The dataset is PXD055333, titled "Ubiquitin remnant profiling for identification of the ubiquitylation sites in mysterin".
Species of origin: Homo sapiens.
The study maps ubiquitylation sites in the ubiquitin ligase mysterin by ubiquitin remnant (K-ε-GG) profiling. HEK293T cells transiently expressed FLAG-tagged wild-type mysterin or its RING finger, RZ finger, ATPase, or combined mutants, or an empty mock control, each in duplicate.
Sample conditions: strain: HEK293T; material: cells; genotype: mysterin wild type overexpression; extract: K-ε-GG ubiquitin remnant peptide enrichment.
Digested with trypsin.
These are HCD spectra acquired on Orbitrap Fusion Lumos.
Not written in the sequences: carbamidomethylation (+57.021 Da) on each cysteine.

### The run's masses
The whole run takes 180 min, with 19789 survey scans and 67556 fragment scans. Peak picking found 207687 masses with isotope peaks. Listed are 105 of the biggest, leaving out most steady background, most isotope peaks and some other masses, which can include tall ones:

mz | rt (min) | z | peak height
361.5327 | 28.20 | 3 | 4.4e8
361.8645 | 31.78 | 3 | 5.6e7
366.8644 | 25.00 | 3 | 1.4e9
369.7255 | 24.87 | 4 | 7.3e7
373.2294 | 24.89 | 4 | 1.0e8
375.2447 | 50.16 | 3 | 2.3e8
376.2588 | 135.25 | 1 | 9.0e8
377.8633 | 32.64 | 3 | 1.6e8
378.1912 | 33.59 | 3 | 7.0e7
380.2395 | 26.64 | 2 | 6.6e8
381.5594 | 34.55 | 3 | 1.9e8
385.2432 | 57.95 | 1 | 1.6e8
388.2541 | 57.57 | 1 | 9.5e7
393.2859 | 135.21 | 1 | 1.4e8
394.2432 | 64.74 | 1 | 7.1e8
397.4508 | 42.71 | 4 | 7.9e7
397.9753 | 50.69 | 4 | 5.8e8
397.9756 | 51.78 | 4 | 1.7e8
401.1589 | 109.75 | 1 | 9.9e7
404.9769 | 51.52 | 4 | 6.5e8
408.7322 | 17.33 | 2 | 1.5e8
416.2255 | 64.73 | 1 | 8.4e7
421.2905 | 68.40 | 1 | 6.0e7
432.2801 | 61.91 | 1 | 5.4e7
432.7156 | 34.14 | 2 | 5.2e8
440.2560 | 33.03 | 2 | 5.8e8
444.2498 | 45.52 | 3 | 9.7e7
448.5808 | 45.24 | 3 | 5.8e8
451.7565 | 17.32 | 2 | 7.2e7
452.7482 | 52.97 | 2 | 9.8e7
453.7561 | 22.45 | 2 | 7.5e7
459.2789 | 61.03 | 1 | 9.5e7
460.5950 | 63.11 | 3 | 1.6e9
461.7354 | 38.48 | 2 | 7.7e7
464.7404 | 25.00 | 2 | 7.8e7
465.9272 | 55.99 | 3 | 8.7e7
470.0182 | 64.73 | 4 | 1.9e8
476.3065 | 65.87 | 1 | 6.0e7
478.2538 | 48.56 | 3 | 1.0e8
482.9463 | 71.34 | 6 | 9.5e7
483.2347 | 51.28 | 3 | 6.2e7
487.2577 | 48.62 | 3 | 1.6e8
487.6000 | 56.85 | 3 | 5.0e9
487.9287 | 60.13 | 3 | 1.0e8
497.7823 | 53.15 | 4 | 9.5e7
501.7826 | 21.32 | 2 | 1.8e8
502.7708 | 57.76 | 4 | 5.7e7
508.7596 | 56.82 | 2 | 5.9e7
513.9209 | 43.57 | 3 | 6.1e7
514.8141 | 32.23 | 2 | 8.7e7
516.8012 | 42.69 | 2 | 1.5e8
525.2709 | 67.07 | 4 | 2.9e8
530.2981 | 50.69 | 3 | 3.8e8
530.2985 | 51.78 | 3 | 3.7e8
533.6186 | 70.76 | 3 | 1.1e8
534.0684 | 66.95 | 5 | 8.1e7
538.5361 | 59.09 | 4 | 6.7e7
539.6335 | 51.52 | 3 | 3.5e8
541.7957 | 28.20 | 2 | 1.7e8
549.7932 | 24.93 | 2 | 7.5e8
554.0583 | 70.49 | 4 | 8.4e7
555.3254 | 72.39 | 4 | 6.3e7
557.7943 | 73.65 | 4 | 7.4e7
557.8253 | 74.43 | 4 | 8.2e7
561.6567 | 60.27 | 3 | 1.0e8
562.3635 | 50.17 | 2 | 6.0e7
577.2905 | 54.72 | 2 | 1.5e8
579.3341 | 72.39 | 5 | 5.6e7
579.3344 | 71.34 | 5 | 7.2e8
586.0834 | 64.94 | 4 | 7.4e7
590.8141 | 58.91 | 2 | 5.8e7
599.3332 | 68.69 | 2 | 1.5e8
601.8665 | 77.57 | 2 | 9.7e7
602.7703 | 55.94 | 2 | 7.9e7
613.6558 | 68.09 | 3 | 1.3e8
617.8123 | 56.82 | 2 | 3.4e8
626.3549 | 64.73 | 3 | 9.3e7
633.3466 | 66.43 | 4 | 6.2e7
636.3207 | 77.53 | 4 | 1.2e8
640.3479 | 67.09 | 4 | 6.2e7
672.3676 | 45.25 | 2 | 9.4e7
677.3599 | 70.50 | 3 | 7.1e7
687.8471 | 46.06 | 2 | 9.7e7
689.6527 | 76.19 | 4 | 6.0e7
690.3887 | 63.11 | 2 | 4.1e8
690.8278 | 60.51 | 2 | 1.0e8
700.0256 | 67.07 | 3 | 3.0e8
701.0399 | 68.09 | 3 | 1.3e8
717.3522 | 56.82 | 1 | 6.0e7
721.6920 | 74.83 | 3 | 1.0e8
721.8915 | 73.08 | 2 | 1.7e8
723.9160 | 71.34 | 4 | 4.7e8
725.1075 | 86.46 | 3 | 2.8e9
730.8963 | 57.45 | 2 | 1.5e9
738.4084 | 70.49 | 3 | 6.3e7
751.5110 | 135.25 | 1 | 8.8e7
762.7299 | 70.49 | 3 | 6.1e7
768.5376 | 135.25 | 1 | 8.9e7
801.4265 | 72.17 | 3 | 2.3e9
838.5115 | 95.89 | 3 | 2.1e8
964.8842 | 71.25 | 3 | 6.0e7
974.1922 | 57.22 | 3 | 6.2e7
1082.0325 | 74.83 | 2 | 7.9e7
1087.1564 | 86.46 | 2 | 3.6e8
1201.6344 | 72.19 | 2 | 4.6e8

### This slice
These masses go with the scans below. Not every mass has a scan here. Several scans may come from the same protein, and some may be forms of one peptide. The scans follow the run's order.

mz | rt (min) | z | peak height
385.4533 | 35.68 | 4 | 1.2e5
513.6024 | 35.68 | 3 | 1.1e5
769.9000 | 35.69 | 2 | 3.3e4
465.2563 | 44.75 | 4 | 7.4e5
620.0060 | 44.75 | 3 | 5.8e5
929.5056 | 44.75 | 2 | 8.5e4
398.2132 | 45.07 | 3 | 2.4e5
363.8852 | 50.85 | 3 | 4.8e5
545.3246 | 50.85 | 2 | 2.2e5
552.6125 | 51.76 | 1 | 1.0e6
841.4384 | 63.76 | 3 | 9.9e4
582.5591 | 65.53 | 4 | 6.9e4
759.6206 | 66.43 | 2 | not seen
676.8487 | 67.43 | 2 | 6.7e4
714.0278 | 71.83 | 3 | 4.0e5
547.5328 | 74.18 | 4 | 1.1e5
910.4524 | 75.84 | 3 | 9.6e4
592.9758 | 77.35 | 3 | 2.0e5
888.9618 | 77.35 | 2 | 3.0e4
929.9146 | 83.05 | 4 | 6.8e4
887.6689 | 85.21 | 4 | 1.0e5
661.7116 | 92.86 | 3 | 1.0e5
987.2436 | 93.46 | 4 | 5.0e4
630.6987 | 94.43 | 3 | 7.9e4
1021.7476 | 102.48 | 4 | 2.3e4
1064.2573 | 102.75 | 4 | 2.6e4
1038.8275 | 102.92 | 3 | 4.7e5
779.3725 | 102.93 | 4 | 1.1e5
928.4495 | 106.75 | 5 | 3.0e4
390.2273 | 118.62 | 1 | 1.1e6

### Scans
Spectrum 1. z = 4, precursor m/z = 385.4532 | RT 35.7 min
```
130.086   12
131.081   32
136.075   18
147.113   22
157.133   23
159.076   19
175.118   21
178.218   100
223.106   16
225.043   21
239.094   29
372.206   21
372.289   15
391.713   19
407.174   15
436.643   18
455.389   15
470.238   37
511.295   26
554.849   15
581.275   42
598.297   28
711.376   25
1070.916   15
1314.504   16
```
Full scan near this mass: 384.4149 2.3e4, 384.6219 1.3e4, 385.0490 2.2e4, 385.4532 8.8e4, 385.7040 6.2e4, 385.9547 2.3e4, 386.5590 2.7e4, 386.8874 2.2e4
Fragment assignments: 147.113 is y1 +K | 470.238 is y4 +EGH | 598.297 is y5 +Q | 711.376 is y6 +L | 391.713 is y7²⁺ +A | 159.076 is b2 +SA | 130.086 is y1-NH3 | 581.275 is y5-NH3 | 131.081 is a2
Best candidate: SAK[GG]EQVALQEGHK (0.99)

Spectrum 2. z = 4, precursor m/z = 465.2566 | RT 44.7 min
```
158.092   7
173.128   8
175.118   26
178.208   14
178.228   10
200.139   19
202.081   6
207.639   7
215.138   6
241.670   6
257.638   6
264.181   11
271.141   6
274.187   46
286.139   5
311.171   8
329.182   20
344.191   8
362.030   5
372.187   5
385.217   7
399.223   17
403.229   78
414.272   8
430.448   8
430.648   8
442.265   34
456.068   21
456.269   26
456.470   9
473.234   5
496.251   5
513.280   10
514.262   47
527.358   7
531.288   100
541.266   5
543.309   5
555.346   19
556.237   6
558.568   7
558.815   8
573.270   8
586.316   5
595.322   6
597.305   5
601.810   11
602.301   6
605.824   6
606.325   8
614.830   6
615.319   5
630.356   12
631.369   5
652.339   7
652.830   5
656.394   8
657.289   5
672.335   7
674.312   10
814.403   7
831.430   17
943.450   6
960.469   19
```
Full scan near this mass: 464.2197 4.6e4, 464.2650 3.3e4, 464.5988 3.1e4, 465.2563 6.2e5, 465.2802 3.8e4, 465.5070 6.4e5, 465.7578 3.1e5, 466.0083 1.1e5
Fragment assignments: 175.118 is y1 +R | 274.187 is y2 +V | 403.229 is y3 +E | 531.288 is y4 +Q | 630.356 is y5 +V | 831.430 is y7 +SN | 960.469 is y8 +E | 601.810 is y9²⁺ +K[GG] | 652.339 is y10²⁺ +T | 200.139 is b2 +AK | 329.182 is b3 +E | 442.265 is b4 +I | 555.346 is b5 +L | 656.394 is b6 +T | 614.830 is b10²⁺ | 158.092 is y1-NH3 | 385.217 is y3-H2O | 513.280 is y4-H2O | 514.262 is y4-NH3 | 257.638 is y4-NH3²⁺ | 814.403 is y7-NH3 | 943.450 is y8-NH3 | 311.171 is b3-H2O | 605.824 is b10-H2O²⁺ | 414.272 is a4 | 527.358 is a5 | 202.081 is int. SN | 215.138 is int. LT | 344.191 is int. TK[GG] | 372.187 is int. K[GG]E | 473.234 is int. TK[GG]E | 586.316 is int. LTK[GG]E | 606.325 is b10-H2O²⁺ M+1
Best candidate: AKEILTK[GG]ESNVQEVR (0.99)

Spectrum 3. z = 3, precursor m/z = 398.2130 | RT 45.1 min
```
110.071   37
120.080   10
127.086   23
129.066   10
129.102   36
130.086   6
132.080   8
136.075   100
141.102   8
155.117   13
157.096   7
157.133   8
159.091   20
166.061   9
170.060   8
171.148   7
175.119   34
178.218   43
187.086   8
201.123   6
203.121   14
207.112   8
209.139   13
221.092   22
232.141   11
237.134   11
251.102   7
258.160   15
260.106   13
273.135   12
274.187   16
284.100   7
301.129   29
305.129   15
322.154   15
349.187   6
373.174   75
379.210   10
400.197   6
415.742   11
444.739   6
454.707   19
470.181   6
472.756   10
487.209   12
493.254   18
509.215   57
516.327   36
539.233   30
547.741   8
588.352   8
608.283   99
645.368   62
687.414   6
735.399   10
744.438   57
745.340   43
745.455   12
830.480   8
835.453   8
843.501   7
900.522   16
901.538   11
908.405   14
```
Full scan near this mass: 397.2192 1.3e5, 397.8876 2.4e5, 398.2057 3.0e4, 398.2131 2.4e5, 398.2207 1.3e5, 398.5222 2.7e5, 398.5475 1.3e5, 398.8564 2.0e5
Fragment assignments: 175.119 is y1 +R | 232.141 is y2 +G | 379.210 is y3 +F | 493.254 is y4 +N | 735.399 is y5 +K[GG] | 203.121 is a2 | 120.080 is F immonium
Best candidate: VMQVK[GG]NFGR (0.90)
Another precursor seems to contribute: VWYHVCSSR/3 at m/z 398.52, with 349.187 is y3 | 509.215 is y4 | 608.283 is y5 | 745.340 is y6 | 908.405 is y7

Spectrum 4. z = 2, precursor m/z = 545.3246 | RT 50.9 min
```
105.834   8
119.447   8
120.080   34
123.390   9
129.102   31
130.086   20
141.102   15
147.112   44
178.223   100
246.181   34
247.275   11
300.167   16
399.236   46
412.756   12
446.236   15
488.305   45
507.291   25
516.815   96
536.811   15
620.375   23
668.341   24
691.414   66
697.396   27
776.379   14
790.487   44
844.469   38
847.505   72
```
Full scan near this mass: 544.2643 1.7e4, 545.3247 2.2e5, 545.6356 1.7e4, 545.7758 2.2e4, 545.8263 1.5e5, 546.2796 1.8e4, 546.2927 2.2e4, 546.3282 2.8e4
Fragment assignments: 147.112 is y1 +K | 246.181 is y2 +V | 507.291 is y4 +NF | 620.375 is y5 +I | 691.414 is y6 +A | 790.487 is y7 +V | 847.505 is y8 +G | 300.167 is b2 +K[GG]G | 399.236 is b3 +V | 697.396 is b6 +AIN | 844.469 is b7 +F | 129.102 is y1-H2O | 130.086 is y1-NH3 | 536.811 is precursor-NH3²⁺ | 446.236 is int. AINF | 120.080 is F immonium
Best candidate: K[GG]GVAINFVK (0.99)

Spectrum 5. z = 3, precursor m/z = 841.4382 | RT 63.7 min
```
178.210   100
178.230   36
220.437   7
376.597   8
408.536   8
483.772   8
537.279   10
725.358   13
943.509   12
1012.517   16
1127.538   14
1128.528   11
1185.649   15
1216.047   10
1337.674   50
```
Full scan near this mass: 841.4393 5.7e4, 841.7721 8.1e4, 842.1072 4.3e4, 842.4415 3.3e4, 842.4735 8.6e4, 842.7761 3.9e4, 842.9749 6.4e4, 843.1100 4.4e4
Fragment assignments: 725.358 is y7 | 1012.517 is y10 +STV | 1127.538 is y11 +D | 1337.674 is y13 +PI | 1185.649 is b9
Best candidate: LEPHK[GG]PQQIPIDSTVSFGASTR (0.60)

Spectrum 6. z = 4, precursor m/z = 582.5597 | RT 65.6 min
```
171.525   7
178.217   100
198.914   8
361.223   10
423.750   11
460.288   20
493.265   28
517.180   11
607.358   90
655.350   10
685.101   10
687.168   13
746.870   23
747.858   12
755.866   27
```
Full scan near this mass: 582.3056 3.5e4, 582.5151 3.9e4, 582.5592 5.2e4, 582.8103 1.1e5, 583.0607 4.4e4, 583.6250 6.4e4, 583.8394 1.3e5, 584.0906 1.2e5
Fragment assignments: 361.223 is y3 +VSR | 460.288 is y4 +V | 607.358 is y5 +F | 755.866 is b12²⁺ | 746.870 is b12-H2O²⁺
Best candidate: LAQHFPK[GG]TTEENPIFVVSR (0.60)

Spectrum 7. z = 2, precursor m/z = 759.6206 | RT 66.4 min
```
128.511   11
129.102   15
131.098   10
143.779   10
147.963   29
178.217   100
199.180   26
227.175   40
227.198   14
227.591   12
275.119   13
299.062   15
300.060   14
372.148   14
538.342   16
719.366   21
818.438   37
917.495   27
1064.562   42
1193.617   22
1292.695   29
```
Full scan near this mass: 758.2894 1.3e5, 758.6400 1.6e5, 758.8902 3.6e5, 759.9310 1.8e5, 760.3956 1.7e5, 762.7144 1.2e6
Fragment assignments: none
Best candidate: unidentified

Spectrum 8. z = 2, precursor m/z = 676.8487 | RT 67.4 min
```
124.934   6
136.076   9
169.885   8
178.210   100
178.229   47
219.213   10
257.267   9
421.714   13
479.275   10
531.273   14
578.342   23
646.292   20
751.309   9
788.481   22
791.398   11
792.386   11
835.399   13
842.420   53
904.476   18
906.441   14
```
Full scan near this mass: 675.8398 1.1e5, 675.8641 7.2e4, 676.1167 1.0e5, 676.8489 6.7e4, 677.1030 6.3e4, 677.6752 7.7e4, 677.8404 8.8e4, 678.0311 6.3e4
Fragment assignments: none
Best candidate: unknown

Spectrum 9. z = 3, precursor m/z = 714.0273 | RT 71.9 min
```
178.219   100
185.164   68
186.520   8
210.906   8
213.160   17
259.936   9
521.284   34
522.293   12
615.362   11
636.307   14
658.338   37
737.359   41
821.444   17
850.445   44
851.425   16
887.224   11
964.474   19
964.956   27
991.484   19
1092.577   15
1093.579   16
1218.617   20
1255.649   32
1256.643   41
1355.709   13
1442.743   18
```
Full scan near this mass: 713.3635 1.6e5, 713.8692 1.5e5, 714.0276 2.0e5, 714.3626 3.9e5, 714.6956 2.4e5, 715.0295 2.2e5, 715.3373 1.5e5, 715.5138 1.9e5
Fragment assignments: 521.284 is y5 | 636.307 is y6 +D | 737.359 is y7 +T | 850.445 is y8 +L | 1092.577 is y9 +K[GG] | 1255.649 is y10 +Y | 964.474 is y17²⁺ | 213.160 is b2 +VI | 185.164 is a2 | 1093.579 is y9 M+1 | 1256.643 is y10 M+1
Best candidate: VIGEDGQSVYK[GG]LTDFGAAR (0.90)

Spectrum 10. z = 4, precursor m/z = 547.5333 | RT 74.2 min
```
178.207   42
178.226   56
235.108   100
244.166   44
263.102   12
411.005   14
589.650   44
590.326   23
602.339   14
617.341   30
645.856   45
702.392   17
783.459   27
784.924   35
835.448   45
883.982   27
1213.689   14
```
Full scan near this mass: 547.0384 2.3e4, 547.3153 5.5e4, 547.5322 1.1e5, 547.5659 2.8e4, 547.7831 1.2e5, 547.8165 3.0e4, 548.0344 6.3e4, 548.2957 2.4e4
Fragment assignments: 244.166 is y2 +PK | 784.924 is y12²⁺ | 835.448 is y13²⁺ +T | 883.982 is y14²⁺ +P | 589.650 is y14³⁺ | 263.102 is b2 +DF | 235.108 is a2
Best candidate: DFSAPTLEDHFNK[GG]TILPK (0.90)

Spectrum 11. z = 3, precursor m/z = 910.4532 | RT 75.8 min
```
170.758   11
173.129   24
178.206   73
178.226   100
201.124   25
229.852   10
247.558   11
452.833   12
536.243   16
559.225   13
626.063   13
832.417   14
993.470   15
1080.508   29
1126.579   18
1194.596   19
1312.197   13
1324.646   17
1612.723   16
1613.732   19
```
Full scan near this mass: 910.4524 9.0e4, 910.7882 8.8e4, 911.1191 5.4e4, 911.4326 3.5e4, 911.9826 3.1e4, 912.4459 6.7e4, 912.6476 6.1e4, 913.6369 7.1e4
Fragment assignments: 536.243 is y4 | 993.470 is y7 +SQK[GG] | 1080.508 is y8 +S | 1324.646 is y10 +ML | 1612.723 is y13 +GCA | 201.124 is b2 +TV | 173.129 is a2 | 1613.732 is y13 M+1
Best candidate: TVLQTQALYVGCAMLSSQK[GG]TQCK (0.90)

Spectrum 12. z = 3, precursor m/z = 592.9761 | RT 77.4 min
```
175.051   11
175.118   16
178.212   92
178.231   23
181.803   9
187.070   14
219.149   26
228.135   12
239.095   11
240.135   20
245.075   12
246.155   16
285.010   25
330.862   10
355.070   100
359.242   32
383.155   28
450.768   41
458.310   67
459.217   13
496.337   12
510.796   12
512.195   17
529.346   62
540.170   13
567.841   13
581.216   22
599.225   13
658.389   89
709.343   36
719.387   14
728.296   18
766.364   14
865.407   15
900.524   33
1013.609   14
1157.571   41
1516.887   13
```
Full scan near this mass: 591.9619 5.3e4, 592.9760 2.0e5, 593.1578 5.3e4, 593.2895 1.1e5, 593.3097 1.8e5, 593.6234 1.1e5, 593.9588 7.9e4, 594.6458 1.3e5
Fragment assignments: 175.118 is y1 +R | 246.155 is y2 +A | 359.242 is y3 +L | 458.310 is y4 +V | 529.346 is y5 +A | 658.389 is y6 +E | 900.524 is y7 +K[GG] | 450.768 is y7²⁺ | 1013.609 is y8 +I | 187.070 is b2 +EG | 383.155 is b4-H2O | 512.195 is b5-H2O | 599.225 is b6-H2O | 245.075 is int. DE
Best candidate: EGVDESFIK[GG]EAVLAR (0.99)

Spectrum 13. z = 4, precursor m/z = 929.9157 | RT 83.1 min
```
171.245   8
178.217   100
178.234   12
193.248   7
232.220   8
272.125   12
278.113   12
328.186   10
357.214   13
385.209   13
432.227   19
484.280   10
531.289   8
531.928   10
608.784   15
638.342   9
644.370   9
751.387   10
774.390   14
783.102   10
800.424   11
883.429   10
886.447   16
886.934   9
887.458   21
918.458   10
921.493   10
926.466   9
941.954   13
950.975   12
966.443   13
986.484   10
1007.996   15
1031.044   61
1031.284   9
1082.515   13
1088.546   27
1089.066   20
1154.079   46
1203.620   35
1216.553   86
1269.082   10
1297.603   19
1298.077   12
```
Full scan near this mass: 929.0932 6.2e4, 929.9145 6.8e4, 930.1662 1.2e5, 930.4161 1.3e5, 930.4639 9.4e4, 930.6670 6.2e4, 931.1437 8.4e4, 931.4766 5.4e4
Fragment assignments: 774.390 is y6 | 800.424 is y12²⁺ | 886.447 is y14²⁺ +GD | 1007.996 is y16²⁺ +DQ | 278.113 is b2 +YN | 1216.553 is y20-NH3²⁺
Best candidate: YNLDEETTSAGSGDDFDQGDNGWK[GG]IIHTDVFR (0.60)

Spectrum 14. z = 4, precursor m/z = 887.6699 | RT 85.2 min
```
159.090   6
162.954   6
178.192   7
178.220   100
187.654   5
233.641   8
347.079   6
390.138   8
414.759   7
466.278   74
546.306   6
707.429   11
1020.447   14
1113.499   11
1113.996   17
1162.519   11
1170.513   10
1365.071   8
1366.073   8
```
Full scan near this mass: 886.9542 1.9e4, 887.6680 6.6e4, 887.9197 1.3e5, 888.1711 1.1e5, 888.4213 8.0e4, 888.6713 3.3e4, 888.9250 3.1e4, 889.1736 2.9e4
Fragment assignments: 466.278 is y4 | 233.641 is y4²⁺ | 707.429 is y6 +QL | 1020.447 is b16²⁺ | 159.090 is W immonium
Best candidate: YSKVNK[GG]EEETDENETEWLMEEIQLPPPR (0.30); or YSK[GG]VNKEEETDENETEWLMEEIQLPPPR (0.30)

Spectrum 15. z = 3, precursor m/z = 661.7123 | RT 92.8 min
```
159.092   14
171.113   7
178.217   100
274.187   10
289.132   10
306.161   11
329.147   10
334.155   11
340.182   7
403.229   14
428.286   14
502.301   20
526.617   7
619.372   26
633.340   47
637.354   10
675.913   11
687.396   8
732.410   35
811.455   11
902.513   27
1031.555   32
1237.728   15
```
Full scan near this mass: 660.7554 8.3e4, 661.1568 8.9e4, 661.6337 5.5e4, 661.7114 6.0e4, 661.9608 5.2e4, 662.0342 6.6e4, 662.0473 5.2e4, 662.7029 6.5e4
Fragment assignments: 428.286 is y4 | 1237.728 is y11 | 619.372 is y11²⁺ | 675.913 is y12²⁺ +L | 334.155 is b2 +WF | 306.161 is a2 | 159.092 is W immonium
Best candidate: WFWLLPVK[GG]QSGVPLAK (0.85)

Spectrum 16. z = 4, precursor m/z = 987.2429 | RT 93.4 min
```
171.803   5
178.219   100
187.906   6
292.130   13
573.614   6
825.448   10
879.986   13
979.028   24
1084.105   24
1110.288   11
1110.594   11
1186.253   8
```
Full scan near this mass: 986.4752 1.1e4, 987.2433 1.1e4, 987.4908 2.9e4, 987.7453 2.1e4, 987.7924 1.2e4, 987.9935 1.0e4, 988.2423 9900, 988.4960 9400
Fragment assignments: 825.448 is y7 | 879.986 is y16²⁺ | 979.028 is y18²⁺ +PT | 1084.105 is y20²⁺ +PL | 292.130 is b3 +SGF
Best candidate: SGFVFDYEYDWAGK[GG]PLPTPIGTVHTDLPSQPQLR (0.60)

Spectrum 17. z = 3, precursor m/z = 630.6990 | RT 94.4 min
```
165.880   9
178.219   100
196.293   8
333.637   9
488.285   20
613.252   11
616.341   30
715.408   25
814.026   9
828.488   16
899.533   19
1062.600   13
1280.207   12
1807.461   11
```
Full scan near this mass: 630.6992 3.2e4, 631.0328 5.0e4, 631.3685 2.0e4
Fragment assignments: 488.285 is y4 | 616.341 is y5 +Q | 715.408 is y6 +V | 828.488 is y7 +L | 899.533 is y8 +A | 1062.600 is b10
Best candidate: GGPVK[GG]IDPLALVQAIER (0.90)

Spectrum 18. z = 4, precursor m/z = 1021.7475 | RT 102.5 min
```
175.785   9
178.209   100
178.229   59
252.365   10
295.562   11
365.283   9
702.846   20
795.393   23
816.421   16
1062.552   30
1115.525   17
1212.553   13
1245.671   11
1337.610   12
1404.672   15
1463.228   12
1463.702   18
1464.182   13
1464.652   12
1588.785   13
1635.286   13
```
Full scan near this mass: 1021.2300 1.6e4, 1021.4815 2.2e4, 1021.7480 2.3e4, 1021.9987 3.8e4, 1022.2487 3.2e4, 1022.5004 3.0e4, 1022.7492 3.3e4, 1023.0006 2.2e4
Fragment assignments: 1062.552 is y7 | 1404.672 is y10 +PNM | 702.846 is y10²⁺ | 1588.785 is y12 +PS | 816.421 is b8 | 1115.525 is y18-H2O²⁺
Best candidate: IGYNPATVPFVPISGWHGDNMLEPSPNMPWFK[GG]GWK (0.55); or IGYNPATVPFVPISGWHGDNMLEPSPNMPWFKGWK[GG] (0.05)

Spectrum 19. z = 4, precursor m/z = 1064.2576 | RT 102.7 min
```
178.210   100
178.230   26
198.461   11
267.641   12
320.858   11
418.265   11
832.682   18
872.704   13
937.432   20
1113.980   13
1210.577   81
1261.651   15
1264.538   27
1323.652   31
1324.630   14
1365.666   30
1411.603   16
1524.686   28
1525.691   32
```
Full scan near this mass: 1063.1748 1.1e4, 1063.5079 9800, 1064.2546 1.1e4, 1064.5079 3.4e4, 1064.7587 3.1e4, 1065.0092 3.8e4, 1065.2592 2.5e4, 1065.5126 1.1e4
Fragment assignments: 1210.577 is y10 | 1323.652 is y11 +L | 1365.666 is y22²⁺ | 937.432 is b8 | 1264.538 is b11 +PDD | 1411.603 is b12 +F | 1524.686 is b13 +L | 1525.691 is b13 M+1
Best candidate: KTFESTENPDDFLPSVMTCVNYLK[GG]LPDYSSIEIMR (0.60)

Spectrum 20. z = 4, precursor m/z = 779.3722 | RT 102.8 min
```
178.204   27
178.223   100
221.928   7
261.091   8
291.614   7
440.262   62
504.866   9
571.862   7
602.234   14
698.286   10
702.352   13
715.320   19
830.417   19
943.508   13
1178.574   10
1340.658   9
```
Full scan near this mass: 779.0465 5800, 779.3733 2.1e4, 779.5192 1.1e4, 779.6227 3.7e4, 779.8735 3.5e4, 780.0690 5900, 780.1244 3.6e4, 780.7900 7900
Fragment assignments: 440.262 is y4 | 702.352 is y6 +FD | 830.417 is y7 +Q | 943.508 is y8 +L | 1340.658 is y11 +YSF | 602.234 is b6 | 715.320 is b7 +I | 698.286 is b7-NH3 | 261.091 is int. ME
Best candidate: CGNQAAIMELDDTLK[GG]YSFLQFDPAPR (0.90)

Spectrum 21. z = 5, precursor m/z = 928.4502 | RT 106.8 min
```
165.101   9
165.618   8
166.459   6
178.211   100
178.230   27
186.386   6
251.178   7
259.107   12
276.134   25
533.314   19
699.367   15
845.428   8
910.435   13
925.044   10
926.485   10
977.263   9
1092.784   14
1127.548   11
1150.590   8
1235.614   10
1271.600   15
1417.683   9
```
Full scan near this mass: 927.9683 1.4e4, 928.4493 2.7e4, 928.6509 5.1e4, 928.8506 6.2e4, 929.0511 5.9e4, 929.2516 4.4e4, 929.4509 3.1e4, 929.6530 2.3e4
Fragment assignments: none
Best candidate: unidentified

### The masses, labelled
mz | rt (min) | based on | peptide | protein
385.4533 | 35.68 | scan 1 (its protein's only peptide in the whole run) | SAK[GG]EQVALQEGHK | SLC43A2 (rests on one peptide)
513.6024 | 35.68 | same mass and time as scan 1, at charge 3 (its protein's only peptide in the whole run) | SAK[GG]EQVALQEGHK | SLC43A2 (rests on one peptide)
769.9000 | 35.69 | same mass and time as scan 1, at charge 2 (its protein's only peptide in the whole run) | SAK[GG]EQVALQEGHK | SLC43A2 (rests on one peptide)
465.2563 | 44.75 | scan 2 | AKEILTK[GG]ESNVQEVR | PPP2CA (or a close relative)
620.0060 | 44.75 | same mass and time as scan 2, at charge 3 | AKEILTK[GG]ESNVQEVR | PPP2CA (or a close relative)
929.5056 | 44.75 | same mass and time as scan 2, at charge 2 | AKEILTK[GG]ESNVQEVR | PPP2CA (or a close relative)
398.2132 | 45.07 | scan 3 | VMQVK[GG]NFGR | MFAP1
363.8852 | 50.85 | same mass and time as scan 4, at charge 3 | K[GG]GVAINFVK | EIF4A3
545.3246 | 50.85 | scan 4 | K[GG]GVAINFVK | EIF4A3
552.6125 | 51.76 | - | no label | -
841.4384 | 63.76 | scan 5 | LEPHK[GG]PQQIPIDSTVSFGASTR (uncertain) | PPP1R8, if the peptide is right
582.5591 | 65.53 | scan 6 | LAQHFPK[GG]TTEENPIFVVSR (uncertain) | TBK1, if the peptide is right
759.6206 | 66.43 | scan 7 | no label | -
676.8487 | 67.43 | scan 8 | no label | -
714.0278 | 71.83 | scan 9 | VIGEDGQSVYK[GG]LTDFGAAR | TBK1
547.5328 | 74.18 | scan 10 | DFSAPTLEDHFNK[GG]TILPK | MFAP1
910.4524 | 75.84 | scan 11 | TVLQTQALYVGCAMLSSQK[GG]TQCK | HEATR1
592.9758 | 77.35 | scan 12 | EGVDESFIK[GG]EAVLAR | HEATR1
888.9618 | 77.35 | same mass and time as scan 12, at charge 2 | EGVDESFIK[GG]EAVLAR | HEATR1
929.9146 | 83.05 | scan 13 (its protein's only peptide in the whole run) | YNLDEETTSAGSGDDFDQGDNGWK[GG]IIHTDVFR (uncertain) | TM9SF1, if the peptide is right (rests on one peptide)
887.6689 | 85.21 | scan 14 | YSKVNK[GG]EEETDENETEWLMEEIQLPPPR (only a guess) | IGF2R, if the peptide is right
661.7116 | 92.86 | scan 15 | WFWLLPVK[GG]QSGVPLAK | HEATR1
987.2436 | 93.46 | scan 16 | SGFVFDYEYDWAGK[GG]PLPTPIGTVHTDLPSQPQLR (uncertain) | CSNK1G2, if the peptide is right
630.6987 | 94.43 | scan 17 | GGPVK[GG]IDPLALVQAIER | TRIP12
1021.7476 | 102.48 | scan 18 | IGYNPATVPFVPISGWHGDNMLEPSPNMPWFK[GG]GWK (uncertain) | EEF1A2, if the peptide is right
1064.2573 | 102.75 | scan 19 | KTFESTENPDDFLPSVMTCVNYLK[GG]LPDYSSIEIMR (uncertain) | TRIP12, if the peptide is right
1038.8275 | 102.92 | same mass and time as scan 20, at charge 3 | CGNQAAIMELDDTLK[GG]YSFLQFDPAPR | PPP2CA (or a close relative)
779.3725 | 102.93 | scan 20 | CGNQAAIMELDDTLK[GG]YSFLQFDPAPR | PPP2CA (or a close relative)
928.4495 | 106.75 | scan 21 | no label | -
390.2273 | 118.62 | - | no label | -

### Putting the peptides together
- Scans 2 and 20: 2 peptides of Serine/threonine-protein phosphatase 2A catalytic subunit alpha isoform (PPP2CA, P67775). These scans cover residues 35-49 and 269-294 of its 309 residues. Each could also come from a close relative.
- Scans 3 and 10: 2 peptides of Microfibrillar-associated protein 1 (MFAP1, P55081). These scans cover residues 359-385 of its 439 residues.
- Scans 11, 12 and 15: 3 peptides of HEAT repeat-containing protein 1 (HEATR1, Q9H583). These scans cover residues 160-175, 511-525 and 887-909 of its 2144 residues.